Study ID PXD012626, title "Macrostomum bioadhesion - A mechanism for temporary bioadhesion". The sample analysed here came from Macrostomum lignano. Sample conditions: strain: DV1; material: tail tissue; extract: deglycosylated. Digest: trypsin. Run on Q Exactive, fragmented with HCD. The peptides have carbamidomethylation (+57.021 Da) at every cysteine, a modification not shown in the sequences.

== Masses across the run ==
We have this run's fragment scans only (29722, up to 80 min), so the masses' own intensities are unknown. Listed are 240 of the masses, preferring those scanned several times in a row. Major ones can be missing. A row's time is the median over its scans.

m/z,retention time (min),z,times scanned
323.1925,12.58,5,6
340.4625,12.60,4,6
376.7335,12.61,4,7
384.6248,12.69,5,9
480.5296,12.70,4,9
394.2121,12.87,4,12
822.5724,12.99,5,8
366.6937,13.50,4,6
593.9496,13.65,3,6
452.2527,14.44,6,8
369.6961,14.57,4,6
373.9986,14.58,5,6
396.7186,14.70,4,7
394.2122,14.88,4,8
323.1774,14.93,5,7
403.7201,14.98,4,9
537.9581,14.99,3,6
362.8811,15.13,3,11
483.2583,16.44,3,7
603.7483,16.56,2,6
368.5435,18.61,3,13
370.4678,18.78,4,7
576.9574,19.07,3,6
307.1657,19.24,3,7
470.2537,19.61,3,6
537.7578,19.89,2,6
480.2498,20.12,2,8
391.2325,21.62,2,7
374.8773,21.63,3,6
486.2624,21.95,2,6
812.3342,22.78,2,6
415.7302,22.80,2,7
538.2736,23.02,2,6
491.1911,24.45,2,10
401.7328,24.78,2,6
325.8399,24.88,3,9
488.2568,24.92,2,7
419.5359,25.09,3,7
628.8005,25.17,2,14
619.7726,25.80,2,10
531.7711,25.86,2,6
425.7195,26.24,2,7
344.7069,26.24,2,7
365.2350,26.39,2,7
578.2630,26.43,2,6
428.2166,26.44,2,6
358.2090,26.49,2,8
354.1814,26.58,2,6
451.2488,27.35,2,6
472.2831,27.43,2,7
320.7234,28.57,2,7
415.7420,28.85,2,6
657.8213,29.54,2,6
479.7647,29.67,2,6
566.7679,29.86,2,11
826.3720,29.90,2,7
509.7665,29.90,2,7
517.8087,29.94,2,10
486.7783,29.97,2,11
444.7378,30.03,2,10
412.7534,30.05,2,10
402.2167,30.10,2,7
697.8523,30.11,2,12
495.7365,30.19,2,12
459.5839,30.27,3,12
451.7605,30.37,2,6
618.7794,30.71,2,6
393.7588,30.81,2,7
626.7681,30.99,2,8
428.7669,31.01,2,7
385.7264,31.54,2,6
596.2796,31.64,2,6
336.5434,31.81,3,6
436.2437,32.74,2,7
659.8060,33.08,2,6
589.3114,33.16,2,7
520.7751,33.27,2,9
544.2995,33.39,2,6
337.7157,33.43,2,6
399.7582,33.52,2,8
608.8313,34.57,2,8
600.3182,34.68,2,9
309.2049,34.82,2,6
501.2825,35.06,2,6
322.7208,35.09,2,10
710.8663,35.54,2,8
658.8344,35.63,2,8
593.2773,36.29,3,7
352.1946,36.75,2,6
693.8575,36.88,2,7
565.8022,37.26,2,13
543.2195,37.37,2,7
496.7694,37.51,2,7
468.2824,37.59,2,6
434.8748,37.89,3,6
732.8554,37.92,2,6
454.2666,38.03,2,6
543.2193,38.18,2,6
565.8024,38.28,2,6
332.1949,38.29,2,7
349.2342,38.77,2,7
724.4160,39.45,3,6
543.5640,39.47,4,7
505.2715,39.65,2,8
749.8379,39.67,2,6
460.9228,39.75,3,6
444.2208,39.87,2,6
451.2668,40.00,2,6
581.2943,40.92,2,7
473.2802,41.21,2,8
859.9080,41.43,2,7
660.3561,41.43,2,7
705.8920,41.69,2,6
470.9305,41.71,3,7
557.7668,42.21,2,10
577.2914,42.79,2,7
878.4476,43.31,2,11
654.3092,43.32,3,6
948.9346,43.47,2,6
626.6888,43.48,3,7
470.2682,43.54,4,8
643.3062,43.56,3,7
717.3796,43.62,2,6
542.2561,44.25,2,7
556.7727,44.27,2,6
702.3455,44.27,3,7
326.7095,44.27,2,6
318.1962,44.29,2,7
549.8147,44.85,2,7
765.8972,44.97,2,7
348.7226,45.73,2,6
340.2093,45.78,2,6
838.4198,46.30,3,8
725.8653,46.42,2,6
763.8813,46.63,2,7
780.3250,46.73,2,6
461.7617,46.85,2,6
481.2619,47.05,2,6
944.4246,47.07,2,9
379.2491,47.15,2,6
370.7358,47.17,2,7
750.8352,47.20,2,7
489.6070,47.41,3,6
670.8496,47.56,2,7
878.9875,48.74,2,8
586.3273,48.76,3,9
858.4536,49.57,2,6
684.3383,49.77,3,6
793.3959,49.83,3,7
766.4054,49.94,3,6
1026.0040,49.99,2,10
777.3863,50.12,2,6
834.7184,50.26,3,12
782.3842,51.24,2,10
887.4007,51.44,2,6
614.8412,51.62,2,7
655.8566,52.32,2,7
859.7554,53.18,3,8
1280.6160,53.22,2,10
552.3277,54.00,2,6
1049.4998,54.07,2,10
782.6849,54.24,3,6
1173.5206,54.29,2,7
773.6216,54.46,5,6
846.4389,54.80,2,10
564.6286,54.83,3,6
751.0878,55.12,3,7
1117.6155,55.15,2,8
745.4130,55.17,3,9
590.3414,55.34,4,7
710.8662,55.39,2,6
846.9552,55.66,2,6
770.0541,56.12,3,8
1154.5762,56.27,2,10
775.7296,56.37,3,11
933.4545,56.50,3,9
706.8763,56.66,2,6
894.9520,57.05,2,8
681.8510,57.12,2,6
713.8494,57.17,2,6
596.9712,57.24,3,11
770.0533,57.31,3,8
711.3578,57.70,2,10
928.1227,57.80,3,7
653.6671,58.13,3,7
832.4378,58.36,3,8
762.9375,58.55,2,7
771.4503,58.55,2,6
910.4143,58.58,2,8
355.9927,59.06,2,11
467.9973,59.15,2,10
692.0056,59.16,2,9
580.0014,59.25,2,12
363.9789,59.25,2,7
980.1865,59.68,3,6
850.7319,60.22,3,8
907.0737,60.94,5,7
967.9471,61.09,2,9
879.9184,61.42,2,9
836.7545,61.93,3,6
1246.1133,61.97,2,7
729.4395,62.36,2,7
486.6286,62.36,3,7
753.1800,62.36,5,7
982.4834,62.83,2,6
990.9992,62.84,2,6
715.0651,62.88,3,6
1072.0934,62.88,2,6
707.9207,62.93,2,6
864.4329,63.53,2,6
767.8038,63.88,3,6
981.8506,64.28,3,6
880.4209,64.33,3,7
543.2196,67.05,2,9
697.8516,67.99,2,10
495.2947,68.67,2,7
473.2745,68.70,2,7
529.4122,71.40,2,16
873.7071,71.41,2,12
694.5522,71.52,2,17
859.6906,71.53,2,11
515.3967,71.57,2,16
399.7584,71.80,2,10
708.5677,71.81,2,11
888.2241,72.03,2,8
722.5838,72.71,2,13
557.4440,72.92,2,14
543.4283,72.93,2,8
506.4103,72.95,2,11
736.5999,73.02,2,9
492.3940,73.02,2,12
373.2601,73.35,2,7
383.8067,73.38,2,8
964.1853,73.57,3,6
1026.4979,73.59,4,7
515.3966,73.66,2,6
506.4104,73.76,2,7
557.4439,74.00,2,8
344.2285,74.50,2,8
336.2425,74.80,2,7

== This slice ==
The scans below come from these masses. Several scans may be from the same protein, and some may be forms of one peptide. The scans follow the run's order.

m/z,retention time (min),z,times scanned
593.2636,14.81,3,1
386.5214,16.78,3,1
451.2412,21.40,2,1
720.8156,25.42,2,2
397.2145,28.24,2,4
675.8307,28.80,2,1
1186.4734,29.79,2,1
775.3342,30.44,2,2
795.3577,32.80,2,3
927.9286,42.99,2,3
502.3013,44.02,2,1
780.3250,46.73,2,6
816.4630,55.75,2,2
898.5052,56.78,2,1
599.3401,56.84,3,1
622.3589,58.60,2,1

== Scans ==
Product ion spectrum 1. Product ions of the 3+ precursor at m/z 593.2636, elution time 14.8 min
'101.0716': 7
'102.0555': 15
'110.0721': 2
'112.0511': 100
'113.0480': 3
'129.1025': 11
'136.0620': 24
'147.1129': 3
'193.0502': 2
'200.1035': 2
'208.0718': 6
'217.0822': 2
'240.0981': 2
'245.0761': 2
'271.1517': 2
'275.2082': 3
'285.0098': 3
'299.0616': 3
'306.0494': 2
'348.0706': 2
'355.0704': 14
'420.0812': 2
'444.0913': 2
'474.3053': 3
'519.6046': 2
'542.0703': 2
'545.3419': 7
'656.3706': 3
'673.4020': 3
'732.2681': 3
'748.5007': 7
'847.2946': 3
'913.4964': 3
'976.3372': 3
Assigned peaks: 101.0716: imm(Q), 102.0555: imm(E), 129.1025: y1-H2O, 147.1129: y1, 275.2082: y2, 474.3053: y4, 545.3419: y5, 656.3706: y6-NH3, 673.4020: y6, 732.2681: b6, 847.2946: b7, 976.3372: b8
Match: KDDDEEDEEQAAQKK
Posterior probability: 0.90

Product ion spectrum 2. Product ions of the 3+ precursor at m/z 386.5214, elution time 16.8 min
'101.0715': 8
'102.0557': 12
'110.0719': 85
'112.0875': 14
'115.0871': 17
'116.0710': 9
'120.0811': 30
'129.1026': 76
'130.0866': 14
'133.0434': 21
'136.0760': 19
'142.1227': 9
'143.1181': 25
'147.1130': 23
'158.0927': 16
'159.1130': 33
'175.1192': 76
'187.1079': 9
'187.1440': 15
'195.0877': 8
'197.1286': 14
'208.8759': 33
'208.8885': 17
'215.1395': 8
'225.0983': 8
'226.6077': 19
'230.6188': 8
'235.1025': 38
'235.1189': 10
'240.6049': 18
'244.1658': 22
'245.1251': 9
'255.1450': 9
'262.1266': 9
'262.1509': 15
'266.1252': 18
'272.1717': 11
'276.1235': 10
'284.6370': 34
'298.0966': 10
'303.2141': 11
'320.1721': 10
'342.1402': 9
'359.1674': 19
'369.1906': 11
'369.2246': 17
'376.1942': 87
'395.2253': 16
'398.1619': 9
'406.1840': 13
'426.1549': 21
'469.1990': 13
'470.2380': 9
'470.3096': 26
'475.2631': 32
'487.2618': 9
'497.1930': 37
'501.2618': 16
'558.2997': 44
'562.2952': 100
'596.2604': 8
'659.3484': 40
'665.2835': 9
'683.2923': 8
Assigned peaks: 101.0715: a2, 110.0719: imm(H), 112.0875: imm(R-NH3), 133.0434: imm(C(cam)), 158.0927: y1-NH3, 175.1192: y1, 245.1251: y2-NH3, 262.1509: y2, 266.1252: b3, 359.1674: y3-NH3, 376.1942: y3, 398.1619: a4, 426.1549: b4, 469.1990: a5, 475.2631: y4, 497.1930: b5, 562.2952: y5, 596.2604: b6, 665.2835: b7-H2O, 683.2923: b7
Match: AGHCAVSVNSR
Posterior probability: 0.99

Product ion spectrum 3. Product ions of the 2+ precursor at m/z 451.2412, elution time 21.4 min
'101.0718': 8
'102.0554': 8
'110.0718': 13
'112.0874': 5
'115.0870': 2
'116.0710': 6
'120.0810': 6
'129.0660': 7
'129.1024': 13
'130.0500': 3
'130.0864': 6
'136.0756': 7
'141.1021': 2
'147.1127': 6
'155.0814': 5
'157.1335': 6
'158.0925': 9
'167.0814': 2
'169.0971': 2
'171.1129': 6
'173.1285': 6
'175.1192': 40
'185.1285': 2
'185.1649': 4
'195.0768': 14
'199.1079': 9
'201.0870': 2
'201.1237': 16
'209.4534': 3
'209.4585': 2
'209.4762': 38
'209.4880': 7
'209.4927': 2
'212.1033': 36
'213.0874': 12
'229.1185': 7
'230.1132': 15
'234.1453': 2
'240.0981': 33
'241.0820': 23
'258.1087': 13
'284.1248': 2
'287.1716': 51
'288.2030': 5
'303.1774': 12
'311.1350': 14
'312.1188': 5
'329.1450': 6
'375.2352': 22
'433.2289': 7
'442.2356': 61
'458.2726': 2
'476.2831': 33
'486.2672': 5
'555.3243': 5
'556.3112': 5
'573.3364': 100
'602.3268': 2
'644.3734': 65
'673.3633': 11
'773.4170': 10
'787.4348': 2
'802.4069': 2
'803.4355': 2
Assigned peaks: 101.0718: a1, 102.0554: imm(E), 112.0874: imm(R-NH3), 141.1021: internal-AP-CO, 158.0925: y1-NH3, 169.0971: internal-AP, 171.1129: internal-PT-CO, 173.1285: internal-SL-CO, 175.1192: y1, 199.1079: internal-PT, 201.0870: internal-EA, 201.1237: internal-SL, 230.1132: a2, 240.0981: b2-H2O, 241.0820: b2-NH3, 258.1087: b2, 287.1716: y5²⁺, 288.2030: y2, 311.1350: b3-H2O, 312.1188: b3-NH3, 329.1450: b3, 375.2352: y3, 442.2356: p-H2O²⁺, 458.2726: y4-H2O, 476.2831: y4, 555.3243: y5-H2O, 556.3112: y5-NH3, 573.3364: y5, 644.3734: y6, 773.4170: y7
Match: QEAPTSLR
Posterior probability: 0.99

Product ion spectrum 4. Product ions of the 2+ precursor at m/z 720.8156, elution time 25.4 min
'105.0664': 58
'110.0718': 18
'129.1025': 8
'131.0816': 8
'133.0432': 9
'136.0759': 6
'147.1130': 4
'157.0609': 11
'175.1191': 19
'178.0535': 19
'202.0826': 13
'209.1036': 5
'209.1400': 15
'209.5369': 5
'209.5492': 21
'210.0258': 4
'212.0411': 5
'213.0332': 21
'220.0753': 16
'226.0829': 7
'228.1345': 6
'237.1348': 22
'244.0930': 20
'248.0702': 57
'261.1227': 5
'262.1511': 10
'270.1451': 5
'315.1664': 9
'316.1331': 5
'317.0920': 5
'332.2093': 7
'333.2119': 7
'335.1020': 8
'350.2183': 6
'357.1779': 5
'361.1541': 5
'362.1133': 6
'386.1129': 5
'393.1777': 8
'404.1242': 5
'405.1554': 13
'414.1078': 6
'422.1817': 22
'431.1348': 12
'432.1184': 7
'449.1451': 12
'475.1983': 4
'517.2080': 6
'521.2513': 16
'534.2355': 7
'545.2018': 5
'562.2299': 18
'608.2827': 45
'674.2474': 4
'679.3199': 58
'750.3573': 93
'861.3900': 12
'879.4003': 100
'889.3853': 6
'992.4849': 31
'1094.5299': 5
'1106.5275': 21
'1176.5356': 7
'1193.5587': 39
Assigned peaks: 133.0432: imm(C(cam)), 175.1191: y1, 202.0826: internal-SN, 220.0753: a2, 228.1345: internal-NL, 248.0702: b2, 262.1511: y2, 315.1664: internal-SNL, 317.0920: b3-H2O, 335.1020: b3, 357.1779: internal-NLE, 362.1133: internal-CSN, 405.1554: y3-NH3, 422.1817: y3, 431.1348: b4-H2O, 432.1184: b4-NH3, 449.1451: b4, 475.1983: internal-CSNL, 521.2513: y4, 534.2355: a5, 545.2018: b5-NH3, 562.2299: b5, 608.2827: y5, 674.2474: b6-NH3, 679.3199: y6, 750.3573: y7, 861.3900: y8-H2O, 879.4003: y8, 992.4849: y9, 1106.5275: y10, 1176.5356: y11-NH3, 1193.5587: y11
Match: SCSNLEAASVCSR
Posterior probability: 0.99

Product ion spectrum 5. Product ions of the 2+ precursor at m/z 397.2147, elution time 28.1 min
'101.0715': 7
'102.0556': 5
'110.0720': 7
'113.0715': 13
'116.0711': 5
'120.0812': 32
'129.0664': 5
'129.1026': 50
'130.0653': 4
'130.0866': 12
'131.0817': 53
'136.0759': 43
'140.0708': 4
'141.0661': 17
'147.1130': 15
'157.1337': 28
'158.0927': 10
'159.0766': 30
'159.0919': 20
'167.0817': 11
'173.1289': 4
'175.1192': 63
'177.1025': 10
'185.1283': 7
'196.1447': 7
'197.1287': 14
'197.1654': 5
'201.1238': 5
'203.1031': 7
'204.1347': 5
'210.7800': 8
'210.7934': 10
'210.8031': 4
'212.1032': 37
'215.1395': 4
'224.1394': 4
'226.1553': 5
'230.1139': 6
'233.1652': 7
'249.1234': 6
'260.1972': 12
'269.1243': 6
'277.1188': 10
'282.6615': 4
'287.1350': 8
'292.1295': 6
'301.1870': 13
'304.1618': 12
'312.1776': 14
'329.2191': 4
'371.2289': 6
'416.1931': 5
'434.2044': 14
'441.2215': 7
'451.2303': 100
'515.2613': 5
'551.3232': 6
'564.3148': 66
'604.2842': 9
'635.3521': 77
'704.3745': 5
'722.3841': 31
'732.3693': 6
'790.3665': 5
Assigned peaks: 102.0556: imm(E), 120.0812: imm(F), 131.0817: a2, 141.0661: b2-H2O, 157.1337: internal-AI-CO, 158.0927: y1-NH3, 159.0766: b2, 175.1192: y1, 185.1283: internal-AI, 212.1032: b3-H2O, 230.1139: b3, 249.1234: internal-FE-CO, 277.1188: internal-FE, 282.6615: y4²⁺, 287.1350: y2-NH3, 304.1618: y2, 434.2044: y3-NH3, 451.2303: y3, 564.3148: y4, 635.3521: y5, 704.3745: y6-H2O, 722.3841: y6
Match: ASAIFER
Posterior probability: 0.99

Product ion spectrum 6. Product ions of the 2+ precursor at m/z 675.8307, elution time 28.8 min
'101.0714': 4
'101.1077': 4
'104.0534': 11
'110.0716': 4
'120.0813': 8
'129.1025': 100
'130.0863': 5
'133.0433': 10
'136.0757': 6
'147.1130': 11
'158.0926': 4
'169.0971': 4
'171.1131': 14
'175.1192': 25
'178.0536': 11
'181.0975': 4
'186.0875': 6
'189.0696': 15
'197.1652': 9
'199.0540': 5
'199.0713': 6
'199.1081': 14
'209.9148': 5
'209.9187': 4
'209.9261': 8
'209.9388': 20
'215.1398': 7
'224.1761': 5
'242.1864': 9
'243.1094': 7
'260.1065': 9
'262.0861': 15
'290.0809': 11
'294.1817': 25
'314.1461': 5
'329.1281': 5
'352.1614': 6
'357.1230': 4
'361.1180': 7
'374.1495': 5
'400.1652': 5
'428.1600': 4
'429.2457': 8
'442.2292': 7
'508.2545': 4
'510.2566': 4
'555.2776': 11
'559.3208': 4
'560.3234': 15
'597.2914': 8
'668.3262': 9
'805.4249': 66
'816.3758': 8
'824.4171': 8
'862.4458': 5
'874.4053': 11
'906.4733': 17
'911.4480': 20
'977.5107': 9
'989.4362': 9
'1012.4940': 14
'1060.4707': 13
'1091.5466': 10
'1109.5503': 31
Assigned peaks: 104.0534: imm(M), 158.0926: y1-NH3, 175.1192: y1, 189.0696: b2, 243.1094: internal-GAN, 260.1065: b3, 314.1461: internal-GANA, 357.1230: b4-NH3, 374.1495: b4, 428.1600: b5-NH3, 508.2545: y4, 805.4249: y7, 906.4733: y8, 977.5107: y9, 1091.5466: y10
Match: MGANATPTVTMTR
Posterior probability: 0.99
Further peaks fit a co-eluting peptide: KLPTSGVASTDFK (2+, m/z 675.87): 147.1130: y1, 242.1864: b2, 294.1817: y2, 510.2566: y4, 597.2914: y5, 668.3262: y6, 824.4171: y8, 911.4480: y9, 1012.4940: y10, 1109.5503: y11

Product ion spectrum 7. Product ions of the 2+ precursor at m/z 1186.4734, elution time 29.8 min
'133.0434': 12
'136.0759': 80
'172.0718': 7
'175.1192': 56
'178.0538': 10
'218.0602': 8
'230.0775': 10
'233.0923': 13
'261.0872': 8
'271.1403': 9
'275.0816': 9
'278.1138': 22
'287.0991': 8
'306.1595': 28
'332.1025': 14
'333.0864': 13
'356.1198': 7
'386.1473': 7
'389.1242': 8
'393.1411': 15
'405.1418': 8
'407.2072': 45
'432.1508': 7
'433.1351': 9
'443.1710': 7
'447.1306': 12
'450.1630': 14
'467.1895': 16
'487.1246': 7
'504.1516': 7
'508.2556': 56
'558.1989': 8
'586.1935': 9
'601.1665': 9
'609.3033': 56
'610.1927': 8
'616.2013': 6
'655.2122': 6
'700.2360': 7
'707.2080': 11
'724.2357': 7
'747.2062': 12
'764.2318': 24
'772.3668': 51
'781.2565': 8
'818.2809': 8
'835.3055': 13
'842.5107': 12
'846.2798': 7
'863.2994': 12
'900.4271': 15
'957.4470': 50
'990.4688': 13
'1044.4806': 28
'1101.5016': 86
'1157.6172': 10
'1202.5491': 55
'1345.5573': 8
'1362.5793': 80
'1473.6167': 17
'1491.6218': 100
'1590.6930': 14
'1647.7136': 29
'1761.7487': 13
Assigned peaks: 133.0434: imm(C(cam)), 136.0759: imm(Y), 172.0718: internal-NG, 175.1192: y1, 218.0602: internal-GC, 230.0775: internal-ND, 261.0872: b2-NH3, 271.1403: internal-NGV, 275.0816: internal-CN, 278.1138: b2, 287.0991: internal-NDG, 306.1595: y2, 332.1025: internal-GCN, 333.0864: internal-DGC, 389.1242: internal-GCNG, 393.1411: b3, 407.2072: y3, 432.1508: b4-H2O, 433.1351: b4-NH3, 447.1306: internal-NDGC, 450.1630: b4, 508.2556: y4, 609.3033: y5, 610.1927: b5, 707.2080: b6-NH3, 724.2357: b6, 764.2318: b7-NH3, 772.3668: y6, 781.2565: b7, 863.2994: b8-NH3, 900.4271: y7, 957.4470: y8, 1044.4806: y9, 1101.5016: y10, 1202.5491: y11, 1345.5573: y12-NH3, 1362.5793: y12, 1473.6167: y13-H2O, 1491.6218: y13, 1590.6930: y14, 1647.7136: y15, 1761.7487: y16
Match: YNDGCNGVECTGSGQYTTTMR picked at isotope +1
Posterior probability: 0.99

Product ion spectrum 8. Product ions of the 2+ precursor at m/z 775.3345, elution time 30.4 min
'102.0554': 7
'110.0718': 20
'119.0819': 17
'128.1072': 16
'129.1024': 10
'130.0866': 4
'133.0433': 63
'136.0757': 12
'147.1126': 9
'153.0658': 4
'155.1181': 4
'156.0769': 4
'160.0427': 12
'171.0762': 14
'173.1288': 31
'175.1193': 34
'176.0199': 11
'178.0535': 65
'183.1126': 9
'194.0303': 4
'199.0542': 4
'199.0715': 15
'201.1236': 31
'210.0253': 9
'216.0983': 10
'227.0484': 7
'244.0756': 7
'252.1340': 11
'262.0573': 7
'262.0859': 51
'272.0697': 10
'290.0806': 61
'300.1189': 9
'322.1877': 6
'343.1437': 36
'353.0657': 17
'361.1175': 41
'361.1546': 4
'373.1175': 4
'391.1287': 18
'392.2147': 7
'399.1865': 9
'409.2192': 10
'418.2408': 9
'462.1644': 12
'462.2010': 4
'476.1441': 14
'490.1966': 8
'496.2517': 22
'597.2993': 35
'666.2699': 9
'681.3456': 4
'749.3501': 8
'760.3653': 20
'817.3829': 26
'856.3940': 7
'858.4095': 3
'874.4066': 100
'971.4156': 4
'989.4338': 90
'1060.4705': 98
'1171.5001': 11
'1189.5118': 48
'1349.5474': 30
Assigned peaks: 102.0554: imm(E), 133.0433: imm(C(cam)), 136.0757: imm(Y), 173.1288: a2, 175.1193: y1, 183.1126: b2-H2O, 201.1236: b2, 244.0756: internal-TC-H2O, 262.0859: internal-TC, 272.0697: internal-CE-H2O, 290.0806: internal-CE, 322.1877: y2, 343.1437: b3-H2O, 361.1175: internal-CEA, 361.1546: b3, 373.1175: internal-TCE-H2O, 391.1287: internal-TCE, 409.2192: y3, 462.1644: internal-TCEA, 462.2010: a4, 476.1441: internal-CEAD, 490.1966: b4, 496.2517: y4, 597.2993: y5, 666.2699: y12-H2O²⁺, 760.3653: y6, 817.3829: y7, 856.3940: y8-H2O, 874.4066: y8, 971.4156: y9-H2O, 989.4338: y9, 1060.4705: y10, 1171.5001: y11-H2O, 1189.5118: y11, 1349.5474: y12
Match: VTCEADGGYTSSFR
Posterior probability: 0.99

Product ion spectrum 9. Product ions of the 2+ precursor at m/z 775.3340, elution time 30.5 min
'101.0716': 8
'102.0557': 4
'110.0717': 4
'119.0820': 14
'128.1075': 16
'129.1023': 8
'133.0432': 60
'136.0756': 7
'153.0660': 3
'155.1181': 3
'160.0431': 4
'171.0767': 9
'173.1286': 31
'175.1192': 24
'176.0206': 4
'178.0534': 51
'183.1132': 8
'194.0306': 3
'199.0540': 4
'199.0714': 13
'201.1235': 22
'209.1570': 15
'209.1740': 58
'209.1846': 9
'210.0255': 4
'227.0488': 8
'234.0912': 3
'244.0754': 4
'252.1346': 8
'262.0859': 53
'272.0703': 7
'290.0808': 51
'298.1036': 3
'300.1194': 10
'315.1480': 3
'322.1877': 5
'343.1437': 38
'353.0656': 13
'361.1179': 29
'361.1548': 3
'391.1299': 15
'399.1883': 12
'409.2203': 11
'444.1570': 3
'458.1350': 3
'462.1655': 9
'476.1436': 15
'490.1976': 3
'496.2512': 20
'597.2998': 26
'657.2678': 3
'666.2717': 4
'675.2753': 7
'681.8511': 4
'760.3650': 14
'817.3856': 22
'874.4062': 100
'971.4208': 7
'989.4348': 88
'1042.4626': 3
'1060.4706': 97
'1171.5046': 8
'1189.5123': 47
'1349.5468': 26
Same precursor as scan 8 and at about the same time. Shared peaks include that scan's y5, y6, y7, y8, y9, y10, y11 and y12.
Assigned peaks: 102.0557: imm(E), 133.0432: imm(C(cam)), 136.0756: imm(Y), 173.1286: a2, 175.1192: y1, 183.1132: b2-H2O, 201.1235: b2, 234.0912: internal-TC-CO, 244.0754: internal-TC-H2O, 262.0859: internal-TC, 272.0703: internal-CE-H2O, 290.0808: internal-CE, 322.1877: y2, 343.1437: b3-H2O, 361.1179: internal-CEA, 361.1548: b3, 391.1299: internal-TCE, 409.2203: y3, 462.1655: internal-TCEA, 476.1436: internal-CEAD, 490.1976: b4, 496.2512: y4, 597.2998: y5, 666.2717: y12-H2O²⁺, 675.2753: y12²⁺, 760.3650: y6, 817.3856: y7, 874.4062: y8, 971.4208: y9-H2O, 989.4348: y9, 1042.4626: y10-H2O, 1060.4706: y10, 1171.5046: y11-H2O, 1189.5123: y11, 1349.5468: y12
Match: VTCEADGGYTSSFR
Posterior probability: 0.99

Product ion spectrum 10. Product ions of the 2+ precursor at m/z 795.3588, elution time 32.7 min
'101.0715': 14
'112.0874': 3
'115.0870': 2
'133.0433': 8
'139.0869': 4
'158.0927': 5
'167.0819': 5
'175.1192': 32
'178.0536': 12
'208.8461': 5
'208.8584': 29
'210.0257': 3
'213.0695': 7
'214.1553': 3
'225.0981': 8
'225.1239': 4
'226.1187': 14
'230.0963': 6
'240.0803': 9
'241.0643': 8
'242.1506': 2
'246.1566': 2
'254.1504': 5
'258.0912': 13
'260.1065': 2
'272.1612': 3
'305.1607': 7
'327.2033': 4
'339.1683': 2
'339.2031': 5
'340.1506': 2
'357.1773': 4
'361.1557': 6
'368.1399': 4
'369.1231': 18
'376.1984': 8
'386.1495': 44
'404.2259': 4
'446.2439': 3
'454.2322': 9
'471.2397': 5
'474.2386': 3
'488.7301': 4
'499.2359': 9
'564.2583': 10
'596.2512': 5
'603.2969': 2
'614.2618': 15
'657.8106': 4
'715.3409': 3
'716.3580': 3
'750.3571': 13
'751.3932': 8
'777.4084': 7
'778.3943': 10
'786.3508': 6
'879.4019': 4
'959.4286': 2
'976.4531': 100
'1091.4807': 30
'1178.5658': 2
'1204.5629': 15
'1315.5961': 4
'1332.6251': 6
Assigned peaks: 101.0715: imm(Q), 112.0874: imm(R-NH3), 133.0433: a1, 158.0927: y1-NH3, 175.1192: y1, 214.1553: internal-QL-CO, 226.1187: internal-PQ, 230.0963: a2, 240.0803: b2-H2O, 242.1506: internal-QL, 246.1566: y2, 258.0912: b2, 260.1065: internal-VC, 339.2031: internal-PQL, 357.1773: internal-QLD, 368.1399: b3-H2O, 369.1231: b3-NH3, 386.1495: b3, 404.2259: y4, 454.2322: internal-PQLD, 471.2397: a4, 488.7301: y9²⁺, 499.2359: b4, 564.2583: y5, 596.2512: b5-H2O, 614.2618: b5, 657.8106: y12-H2O²⁺, 715.3409: y13²⁺, 750.3571: y7, 786.3508: p-H2O²⁺, 879.4019: y8, 959.4286: y9-NH3, 976.4531: y9, 1091.4807: y10, 1204.5629: y11, 1315.5961: y12-NH3, 1332.6251: y12
Match: CPQLDPESVCSAAR
Posterior probability: 0.99

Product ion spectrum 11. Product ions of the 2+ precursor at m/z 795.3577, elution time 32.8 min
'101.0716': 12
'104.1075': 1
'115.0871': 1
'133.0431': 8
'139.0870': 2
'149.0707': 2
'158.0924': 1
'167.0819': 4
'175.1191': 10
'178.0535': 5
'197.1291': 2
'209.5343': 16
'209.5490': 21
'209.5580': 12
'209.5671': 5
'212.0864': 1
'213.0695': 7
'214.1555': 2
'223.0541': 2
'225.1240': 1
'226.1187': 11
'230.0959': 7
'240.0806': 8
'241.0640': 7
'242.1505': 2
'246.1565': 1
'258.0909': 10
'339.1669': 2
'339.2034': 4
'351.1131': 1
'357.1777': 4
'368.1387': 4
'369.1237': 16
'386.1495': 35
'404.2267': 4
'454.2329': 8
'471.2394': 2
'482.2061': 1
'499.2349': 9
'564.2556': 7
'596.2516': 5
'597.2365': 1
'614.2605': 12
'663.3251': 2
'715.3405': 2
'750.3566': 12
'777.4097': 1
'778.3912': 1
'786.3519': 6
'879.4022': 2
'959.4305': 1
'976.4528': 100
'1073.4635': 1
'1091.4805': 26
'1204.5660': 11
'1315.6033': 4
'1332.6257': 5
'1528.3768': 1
Same precursor as scan 10 and at about the same time. Recurring here: that scan's y5, y7, y8, y9, y10, y11, y12 and y13²⁺.
Assigned peaks: 101.0716: imm(Q), 133.0431: a1, 158.0924: y1-NH3, 175.1191: y1, 214.1555: internal-QL-CO, 226.1187: internal-PQ, 230.0959: a2, 240.0806: b2-H2O, 242.1505: internal-QL, 246.1565: y2, 258.0909: b2, 339.2034: internal-PQL, 357.1777: internal-QLD, 368.1387: b3-H2O, 369.1237: b3-NH3, 386.1495: b3, 404.2267: y4, 454.2329: internal-PQLD, 471.2394: a4, 482.2061: b4-NH3, 499.2349: b4, 564.2556: y5, 596.2516: b5-H2O, 597.2365: b5-NH3, 614.2605: b5, 663.3251: y6, 715.3405: y13²⁺, 750.3566: y7, 786.3519: p-H2O²⁺, 879.4022: y8, 959.4305: y9-NH3, 976.4528: y9, 1073.4635: y10-H2O, 1091.4805: y10, 1204.5660: y11, 1315.6033: y12-NH3, 1332.6257: y12
Match: CPQLDPESVCSAAR
Posterior probability: 0.99

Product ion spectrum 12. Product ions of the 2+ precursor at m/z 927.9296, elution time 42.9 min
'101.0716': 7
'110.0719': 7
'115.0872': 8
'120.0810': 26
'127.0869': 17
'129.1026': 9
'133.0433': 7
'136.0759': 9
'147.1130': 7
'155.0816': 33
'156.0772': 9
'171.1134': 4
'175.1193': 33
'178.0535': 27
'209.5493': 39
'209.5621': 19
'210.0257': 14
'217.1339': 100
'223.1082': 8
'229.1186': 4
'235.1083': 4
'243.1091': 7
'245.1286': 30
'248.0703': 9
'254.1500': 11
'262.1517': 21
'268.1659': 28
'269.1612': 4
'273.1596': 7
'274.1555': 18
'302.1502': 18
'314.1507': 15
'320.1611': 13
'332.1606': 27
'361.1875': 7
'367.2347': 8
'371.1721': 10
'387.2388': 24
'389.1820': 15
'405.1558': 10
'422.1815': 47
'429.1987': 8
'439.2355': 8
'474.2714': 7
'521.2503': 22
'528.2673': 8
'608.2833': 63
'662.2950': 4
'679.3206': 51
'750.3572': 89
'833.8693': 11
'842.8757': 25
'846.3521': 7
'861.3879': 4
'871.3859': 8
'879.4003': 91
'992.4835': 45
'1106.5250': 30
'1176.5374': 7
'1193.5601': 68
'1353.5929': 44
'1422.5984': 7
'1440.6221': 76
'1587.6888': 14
Against scan 4, this peptide measures about 414.23 Da heavier. Shared peaks include scan 4's y4, y5, y6, y7, y8, y9, y10 and y11. Moved by the same mass: that scan's b2 to 662.2950 (b6 here).
Assigned peaks: 120.0810: imm(F), 127.0869: internal-GP-CO, 133.0433: imm(C(cam)), 155.0816: internal-GP, 171.1134: b2, 175.1193: y1, 217.1339: internal-PF-CO, 235.1083: internal-FS, 245.1286: internal-PF, 248.0703: internal-SC, 262.1517: y2, 268.1659: b3, 302.1502: internal-GPF, 314.1507: internal-PFS-H2O, 332.1606: internal-PFS, 389.1820: internal-GPFS, 405.1558: y3-NH3, 422.1815: y3, 521.2503: y4, 608.2833: y5, 662.2950: b6, 679.3206: y6, 750.3572: y7, 833.8693: y15-H2O²⁺, 842.8757: y15²⁺, 846.3521: b8-NH3, 861.3879: y8-H2O, 871.3859: y16²⁺, 879.4003: y8, 992.4835: y9, 1106.5250: y10, 1176.5374: b11, 1193.5601: y11, 1353.5929: y12, 1440.6221: y13, 1587.6888: y14
Match: LGPFSCSNLEAASVCSR
Posterior probability: 0.99

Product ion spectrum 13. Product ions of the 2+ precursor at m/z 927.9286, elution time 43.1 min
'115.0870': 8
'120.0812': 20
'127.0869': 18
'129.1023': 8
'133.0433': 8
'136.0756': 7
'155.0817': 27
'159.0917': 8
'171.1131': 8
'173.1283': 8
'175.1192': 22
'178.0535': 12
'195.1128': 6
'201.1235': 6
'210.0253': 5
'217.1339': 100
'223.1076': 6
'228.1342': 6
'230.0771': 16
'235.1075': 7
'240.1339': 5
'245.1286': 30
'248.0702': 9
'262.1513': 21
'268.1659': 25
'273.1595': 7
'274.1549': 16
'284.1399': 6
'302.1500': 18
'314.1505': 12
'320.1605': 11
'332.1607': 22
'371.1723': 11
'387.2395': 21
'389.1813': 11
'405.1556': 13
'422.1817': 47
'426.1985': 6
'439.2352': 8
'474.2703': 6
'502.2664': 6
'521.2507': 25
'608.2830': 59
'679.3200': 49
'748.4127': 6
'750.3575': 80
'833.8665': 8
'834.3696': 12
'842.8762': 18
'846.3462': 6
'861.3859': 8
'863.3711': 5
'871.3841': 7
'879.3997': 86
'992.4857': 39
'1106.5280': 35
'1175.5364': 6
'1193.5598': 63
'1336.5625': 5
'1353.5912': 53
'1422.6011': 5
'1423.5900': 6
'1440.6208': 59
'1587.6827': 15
The same precursor as scan 12 and at about the same time. The peaks in common include that scan's y9, y10, y11, y12, y13, y14, y15²⁺ and y16²⁺.
Assigned peaks: 120.0812: imm(F), 127.0869: internal-GP-CO, 133.0433: imm(C(cam)), 155.0817: internal-GP, 171.1131: b2, 175.1192: y1, 217.1339: internal-PF-CO, 228.1342: internal-NL, 235.1075: internal-FS, 245.1286: internal-PF, 248.0702: internal-SC, 262.1513: y2, 268.1659: b3, 302.1500: internal-GPF, 314.1505: internal-PFS-H2O, 332.1607: internal-PFS, 389.1813: internal-GPFS, 405.1556: y3-NH3, 422.1817: y3, 474.2703: a5, 502.2664: b5, 521.2507: y4, 608.2830: y5, 679.3200: y6, 750.3575: y7, 833.8665: y15-H2O²⁺, 834.3696: y15-NH3²⁺, 842.8762: y15²⁺, 846.3462: b8-NH3, 861.3859: y8-H2O, 863.3711: b8, 871.3841: y16²⁺, 879.3997: y8, 992.4857: y9, 1106.5280: y10, 1193.5598: y11, 1336.5625: y12-NH3, 1353.5912: y12, 1422.6011: y13-H2O, 1423.5900: y13-NH3, 1440.6208: y13, 1587.6827: y14
Match: LGPFSCSNLEAASVCSR
Posterior probability: 0.99

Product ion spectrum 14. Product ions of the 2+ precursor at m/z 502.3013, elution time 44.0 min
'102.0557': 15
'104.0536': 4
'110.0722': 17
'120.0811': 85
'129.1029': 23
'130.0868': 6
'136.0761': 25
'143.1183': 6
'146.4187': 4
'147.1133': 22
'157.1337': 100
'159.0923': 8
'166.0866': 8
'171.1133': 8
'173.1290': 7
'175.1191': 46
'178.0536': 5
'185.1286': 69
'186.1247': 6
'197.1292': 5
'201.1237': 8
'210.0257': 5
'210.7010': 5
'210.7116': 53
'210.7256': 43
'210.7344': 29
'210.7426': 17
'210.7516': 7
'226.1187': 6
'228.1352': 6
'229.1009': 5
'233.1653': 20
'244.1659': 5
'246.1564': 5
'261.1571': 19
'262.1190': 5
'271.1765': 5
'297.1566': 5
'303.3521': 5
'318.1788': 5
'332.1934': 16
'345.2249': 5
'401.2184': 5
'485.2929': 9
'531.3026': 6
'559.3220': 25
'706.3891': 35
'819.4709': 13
Assigned peaks: 120.0811: imm(F), 129.1029: y1-H2O, 130.0868: y1-NH3, 143.1183: internal-GL-CO, 147.1133: y1, 157.1337: a2, 171.1133: internal-GL, 185.1286: b2, 228.1352: internal-GGL, 261.1571: y2, 262.1190: internal-FGG, 318.1788: internal-LFG, 332.1934: y3, 559.3220: b6, 706.3891: y7, 819.4709: y8
Match: AILFGGLANK
Posterior probability: 0.99

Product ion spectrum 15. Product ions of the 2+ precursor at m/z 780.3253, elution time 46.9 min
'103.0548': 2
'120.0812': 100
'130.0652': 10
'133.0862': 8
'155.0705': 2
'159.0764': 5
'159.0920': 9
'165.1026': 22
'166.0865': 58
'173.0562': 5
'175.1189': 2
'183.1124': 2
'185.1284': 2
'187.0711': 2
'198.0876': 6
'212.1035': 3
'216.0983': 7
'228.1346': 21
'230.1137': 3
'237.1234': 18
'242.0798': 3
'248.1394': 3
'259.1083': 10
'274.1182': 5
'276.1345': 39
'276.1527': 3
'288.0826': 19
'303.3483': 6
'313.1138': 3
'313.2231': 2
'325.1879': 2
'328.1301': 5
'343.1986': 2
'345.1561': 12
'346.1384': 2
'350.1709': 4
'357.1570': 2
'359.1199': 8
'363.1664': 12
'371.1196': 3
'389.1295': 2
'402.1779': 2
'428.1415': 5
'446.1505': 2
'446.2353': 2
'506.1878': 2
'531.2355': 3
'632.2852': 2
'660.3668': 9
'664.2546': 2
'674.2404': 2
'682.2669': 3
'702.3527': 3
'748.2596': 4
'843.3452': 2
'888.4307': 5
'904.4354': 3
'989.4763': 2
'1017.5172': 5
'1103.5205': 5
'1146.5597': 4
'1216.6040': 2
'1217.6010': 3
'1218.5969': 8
Assigned peaks: nothing assigned
Match: none found

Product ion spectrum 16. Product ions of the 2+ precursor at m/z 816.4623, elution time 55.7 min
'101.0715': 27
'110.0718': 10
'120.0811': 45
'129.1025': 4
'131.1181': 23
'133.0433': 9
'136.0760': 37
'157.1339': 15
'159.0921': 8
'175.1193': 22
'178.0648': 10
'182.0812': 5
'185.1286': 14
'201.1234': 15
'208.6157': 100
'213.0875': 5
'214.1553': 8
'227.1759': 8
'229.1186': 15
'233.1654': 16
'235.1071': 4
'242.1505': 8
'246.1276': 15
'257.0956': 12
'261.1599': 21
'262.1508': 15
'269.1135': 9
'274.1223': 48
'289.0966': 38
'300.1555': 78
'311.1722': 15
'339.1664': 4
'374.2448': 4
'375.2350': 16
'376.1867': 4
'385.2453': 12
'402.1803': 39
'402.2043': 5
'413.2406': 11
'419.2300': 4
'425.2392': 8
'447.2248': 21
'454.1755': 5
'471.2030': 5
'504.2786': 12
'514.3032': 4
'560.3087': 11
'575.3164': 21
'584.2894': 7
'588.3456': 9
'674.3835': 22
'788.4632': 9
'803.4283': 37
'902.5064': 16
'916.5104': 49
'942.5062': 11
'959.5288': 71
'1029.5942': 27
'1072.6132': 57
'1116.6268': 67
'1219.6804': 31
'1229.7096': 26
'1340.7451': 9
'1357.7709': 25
Assigned peaks: 120.0811: imm(F), 157.1339: a2, 175.1193: y1, 185.1286: b2, 262.1508: y2, 300.1555: b3, 374.2448: internal-LFI, 375.2350: y3, 376.1867: internal-DLF, 385.2453: a4, 413.2406: b4, 447.2248: internal-ADLF, 560.3087: b5, 588.3456: y5, 788.4632: y7, 902.5064: y8, 942.5062: y9-NH3, 959.5288: y9, 1072.6132: y10, 1219.6804: y11
Match: LADLFIGNTVNVLSR
Posterior probability: 0.99

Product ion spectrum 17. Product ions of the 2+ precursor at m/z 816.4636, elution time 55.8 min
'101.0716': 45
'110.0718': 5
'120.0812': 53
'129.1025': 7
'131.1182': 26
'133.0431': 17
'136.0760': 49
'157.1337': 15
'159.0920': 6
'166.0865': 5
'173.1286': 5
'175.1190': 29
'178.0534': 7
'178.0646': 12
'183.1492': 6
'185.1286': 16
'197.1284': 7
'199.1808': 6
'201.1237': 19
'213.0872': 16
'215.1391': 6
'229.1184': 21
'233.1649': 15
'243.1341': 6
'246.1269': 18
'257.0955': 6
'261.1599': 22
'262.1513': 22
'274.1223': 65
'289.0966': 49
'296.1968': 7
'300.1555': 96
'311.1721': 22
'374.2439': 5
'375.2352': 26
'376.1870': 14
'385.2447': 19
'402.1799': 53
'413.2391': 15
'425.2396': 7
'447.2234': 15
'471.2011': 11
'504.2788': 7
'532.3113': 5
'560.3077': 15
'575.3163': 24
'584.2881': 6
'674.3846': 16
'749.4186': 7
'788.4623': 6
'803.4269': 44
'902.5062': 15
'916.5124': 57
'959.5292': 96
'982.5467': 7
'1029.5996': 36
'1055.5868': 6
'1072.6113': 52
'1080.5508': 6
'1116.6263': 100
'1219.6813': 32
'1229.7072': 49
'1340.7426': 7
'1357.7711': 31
The same precursor as scan 16 and at about the same time. The peaks in common include scan 16's y1, y2, y3, y7, y8, y9, y10 and y11.
Assigned peaks: 120.0812: imm(F), 157.1337: a2, 175.1190: y1, 185.1286: b2, 262.1513: y2, 300.1555: b3, 374.2439: internal-LFI, 375.2352: y3, 376.1870: internal-DLF, 385.2447: a4, 413.2391: b4, 447.2234: internal-ADLF, 532.3113: a5, 560.3077: b5, 788.4623: y7, 902.5062: y8, 959.5292: y9, 1055.5868: y10-NH3, 1072.6113: y10, 1219.6813: y11
Match: LADLFIGNTVNVLSR
Posterior probability: 0.99

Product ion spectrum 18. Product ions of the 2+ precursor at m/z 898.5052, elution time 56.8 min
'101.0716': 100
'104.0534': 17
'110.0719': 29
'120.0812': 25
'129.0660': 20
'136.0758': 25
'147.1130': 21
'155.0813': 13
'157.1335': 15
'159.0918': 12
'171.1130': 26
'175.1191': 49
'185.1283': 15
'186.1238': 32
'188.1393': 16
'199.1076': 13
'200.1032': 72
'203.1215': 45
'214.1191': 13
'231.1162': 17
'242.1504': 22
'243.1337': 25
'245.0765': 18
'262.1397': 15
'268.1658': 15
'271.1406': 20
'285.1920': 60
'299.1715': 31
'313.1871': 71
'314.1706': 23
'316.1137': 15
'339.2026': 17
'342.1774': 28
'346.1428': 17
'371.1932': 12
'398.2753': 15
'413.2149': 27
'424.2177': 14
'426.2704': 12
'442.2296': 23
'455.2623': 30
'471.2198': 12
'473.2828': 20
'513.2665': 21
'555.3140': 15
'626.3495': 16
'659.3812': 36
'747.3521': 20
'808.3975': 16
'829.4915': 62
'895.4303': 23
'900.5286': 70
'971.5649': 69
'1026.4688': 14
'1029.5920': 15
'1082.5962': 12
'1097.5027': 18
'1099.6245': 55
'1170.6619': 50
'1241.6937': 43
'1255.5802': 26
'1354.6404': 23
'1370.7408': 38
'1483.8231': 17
Assigned peaks: 101.0716: a2, 129.0660: b2, 157.1335: internal-AI-CO, 171.1130: internal-GL, 175.1191: y1, 185.1283: internal-AI, 200.1032: b3, 242.1504: internal-GAI, 243.1337: internal-LE, 271.1406: internal-AAQ, 285.1920: a4, 299.1715: internal-ANL, 313.1871: b4, 314.1706: internal-LEA, 342.1774: internal-AAQA, 398.2753: a5, 426.2704: b5, 473.2828: y4, 555.3140: b6, 626.3495: b7, 659.3812: y6, 829.4915: y8, 900.5286: y9, 971.5649: y10, 1082.5962: y11-NH3, 1099.6245: y11, 1170.6619: y12, 1241.6937: y13, 1370.7408: y14, 1483.8231: y15
Match: AGAILEAAQAAGLSVANLR
Posterior probability: 0.99

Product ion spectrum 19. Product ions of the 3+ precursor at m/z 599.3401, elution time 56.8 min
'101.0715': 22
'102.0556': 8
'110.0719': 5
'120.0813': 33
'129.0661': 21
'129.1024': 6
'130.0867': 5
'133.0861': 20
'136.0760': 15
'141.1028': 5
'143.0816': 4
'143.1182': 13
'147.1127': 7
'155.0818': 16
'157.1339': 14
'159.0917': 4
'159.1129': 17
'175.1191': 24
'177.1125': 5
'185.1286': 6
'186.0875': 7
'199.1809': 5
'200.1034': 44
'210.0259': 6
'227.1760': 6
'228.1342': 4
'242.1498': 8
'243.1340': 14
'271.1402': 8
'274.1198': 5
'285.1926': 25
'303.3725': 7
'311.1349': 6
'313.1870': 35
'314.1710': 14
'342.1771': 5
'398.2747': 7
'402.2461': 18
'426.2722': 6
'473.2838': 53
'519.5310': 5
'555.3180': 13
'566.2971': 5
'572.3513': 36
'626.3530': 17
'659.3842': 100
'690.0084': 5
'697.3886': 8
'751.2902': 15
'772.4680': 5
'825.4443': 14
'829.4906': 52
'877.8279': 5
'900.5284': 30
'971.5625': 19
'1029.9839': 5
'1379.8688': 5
The same neutral mass as scan 18, in a different charge state and at about the same time. Recurring here: scan 18's b6, b7, y1, y4, y6, y8, y9 and y10.
Assigned peaks: 101.0715: a2, 102.0556: imm(E), 129.0661: b2, 143.0816: internal-AA, 157.1339: internal-AI-CO, 175.1191: y1, 185.1286: internal-AI, 186.0875: internal-AN, 199.1809: internal-IL-CO, 200.1034: b3, 227.1760: internal-IL, 228.1342: internal-NL, 242.1498: internal-GAI, 243.1340: internal-LE, 271.1402: internal-AAQ, 285.1926: a4, 313.1870: b4, 314.1710: internal-LEA, 342.1771: internal-AAQA, 398.2747: a5, 402.2461: y3, 426.2722: b5, 473.2838: y4, 555.3180: b6, 572.3513: y5, 626.3530: b7, 659.3842: y6, 697.3886: b8, 772.4680: y7, 825.4443: b9, 829.4906: y8, 900.5284: y9, 971.5625: y10
Match: AGAILEAAQAAGLSVANLR
Posterior probability: 0.99

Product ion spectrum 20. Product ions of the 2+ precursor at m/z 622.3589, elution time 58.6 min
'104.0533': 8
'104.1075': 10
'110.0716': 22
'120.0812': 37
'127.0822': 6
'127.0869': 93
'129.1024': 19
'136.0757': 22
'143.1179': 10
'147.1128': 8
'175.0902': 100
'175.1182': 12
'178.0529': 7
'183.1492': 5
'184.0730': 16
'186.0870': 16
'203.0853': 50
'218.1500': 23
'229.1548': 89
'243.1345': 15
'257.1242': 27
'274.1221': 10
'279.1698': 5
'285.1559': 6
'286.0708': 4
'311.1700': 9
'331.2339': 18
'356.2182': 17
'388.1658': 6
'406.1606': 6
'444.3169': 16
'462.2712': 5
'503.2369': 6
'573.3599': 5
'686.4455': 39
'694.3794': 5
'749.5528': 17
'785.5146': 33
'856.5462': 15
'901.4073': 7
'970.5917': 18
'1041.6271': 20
Assigned peaks: 104.0533: imm(M), 129.1024: y1-H2O, 147.1128: y1, 175.0902: a2, 186.0870: internal-AN, 203.0853: b2, 218.1500: y2, 243.1345: internal-LE, 257.1242: internal-ANA, 274.1221: b3, 285.1559: internal-NAV, 331.2339: y3, 356.2182: internal-LEL, 388.1658: b4, 444.3169: y4, 573.3599: y5, 686.4455: y6, 785.5146: y7, 856.5462: y8, 970.5917: y9, 1041.6271: y10
Match: AMANAVLELLAK
Posterior probability: 0.99

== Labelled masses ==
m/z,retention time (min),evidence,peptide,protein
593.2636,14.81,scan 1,KDDDEEDEEQAAQKK,"Dynein heavy chain 1, axonemal (A0A1I8HE72)"
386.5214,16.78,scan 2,AGHCAVSVNSR,Fibronectin type-III domain-containing protein (A0A267EGR8)
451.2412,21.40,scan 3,QEAPTSLR,DM10 domain-containing protein (A0A1I8GUN8)
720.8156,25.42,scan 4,SCSNLEAASVCSR,Uncharacterized protein (A0A267GUP2)
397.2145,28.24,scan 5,ASAIFER,Uncharacterized protein (A0A267GUP2)
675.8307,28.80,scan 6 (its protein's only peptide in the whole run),MGANATPTVTMTR,Uncharacterized protein (A0A267FPA1) (rests on one peptide)
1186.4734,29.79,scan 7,YNDGCNGVECTGSGQYTTTMR picked at isotope +1,Uncharacterized protein (A0A267GUP2)
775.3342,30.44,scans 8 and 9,VTCEADGGYTSSFR,Uncharacterized protein (A0A267GUP2)
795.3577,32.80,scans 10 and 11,CPQLDPESVCSAAR,Uncharacterized protein (A0A267GUP2)
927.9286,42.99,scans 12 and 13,LGPFSCSNLEAASVCSR,Uncharacterized protein (A0A267GUP2)
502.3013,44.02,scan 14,AILFGGLANK,Fibronectin type-III domain-containing protein (A0A267EGR8)
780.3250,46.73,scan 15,unassigned,-
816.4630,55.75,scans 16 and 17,LADLFIGNTVNVLSR,DM10 domain-containing protein (A0A1I8GUN8)
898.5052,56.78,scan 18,AGAILEAAQAAGLSVANLR,DM10 domain-containing protein (A0A1I8GUN8)
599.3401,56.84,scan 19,AGAILEAAQAAGLSVANLR,DM10 domain-containing protein (A0A1I8GUN8)
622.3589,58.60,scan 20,AMANAVLELLAK,"Dynein heavy chain 1, axonemal (A0A1I8HE72)"

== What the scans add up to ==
- Scans 1 and 20: 2 peptides of Dynein heavy chain 1, axonemal (A0A1I8HE72). These scans cover residues 705-716 and 2028-2042 of its 4091 residues.
- Scans 2 and 14: 2 peptides of Fibronectin type-III domain-containing protein (BOX15_Mlig022760g1, A0A267EGR8). These scans cover residues 141-150 and 327-337 of its 945 residues.
- Scans 3, 16, 17, 18 and 19: 3 peptides of DM10 domain-containing protein (A0A1I8GUN8). These scans cover residues 139-153, 188-206 and 249-256 of its 811 residues.
- Scans 4, 5, 7, 8, 9, 10, 11, 12 and 13: 6 peptides of Uncharacterized protein (BOX15_Mlig004023g2, A0A267GUP2). These scans cover residues 22-35, 40-60, 78-101 and 115-128 of its 158 residues.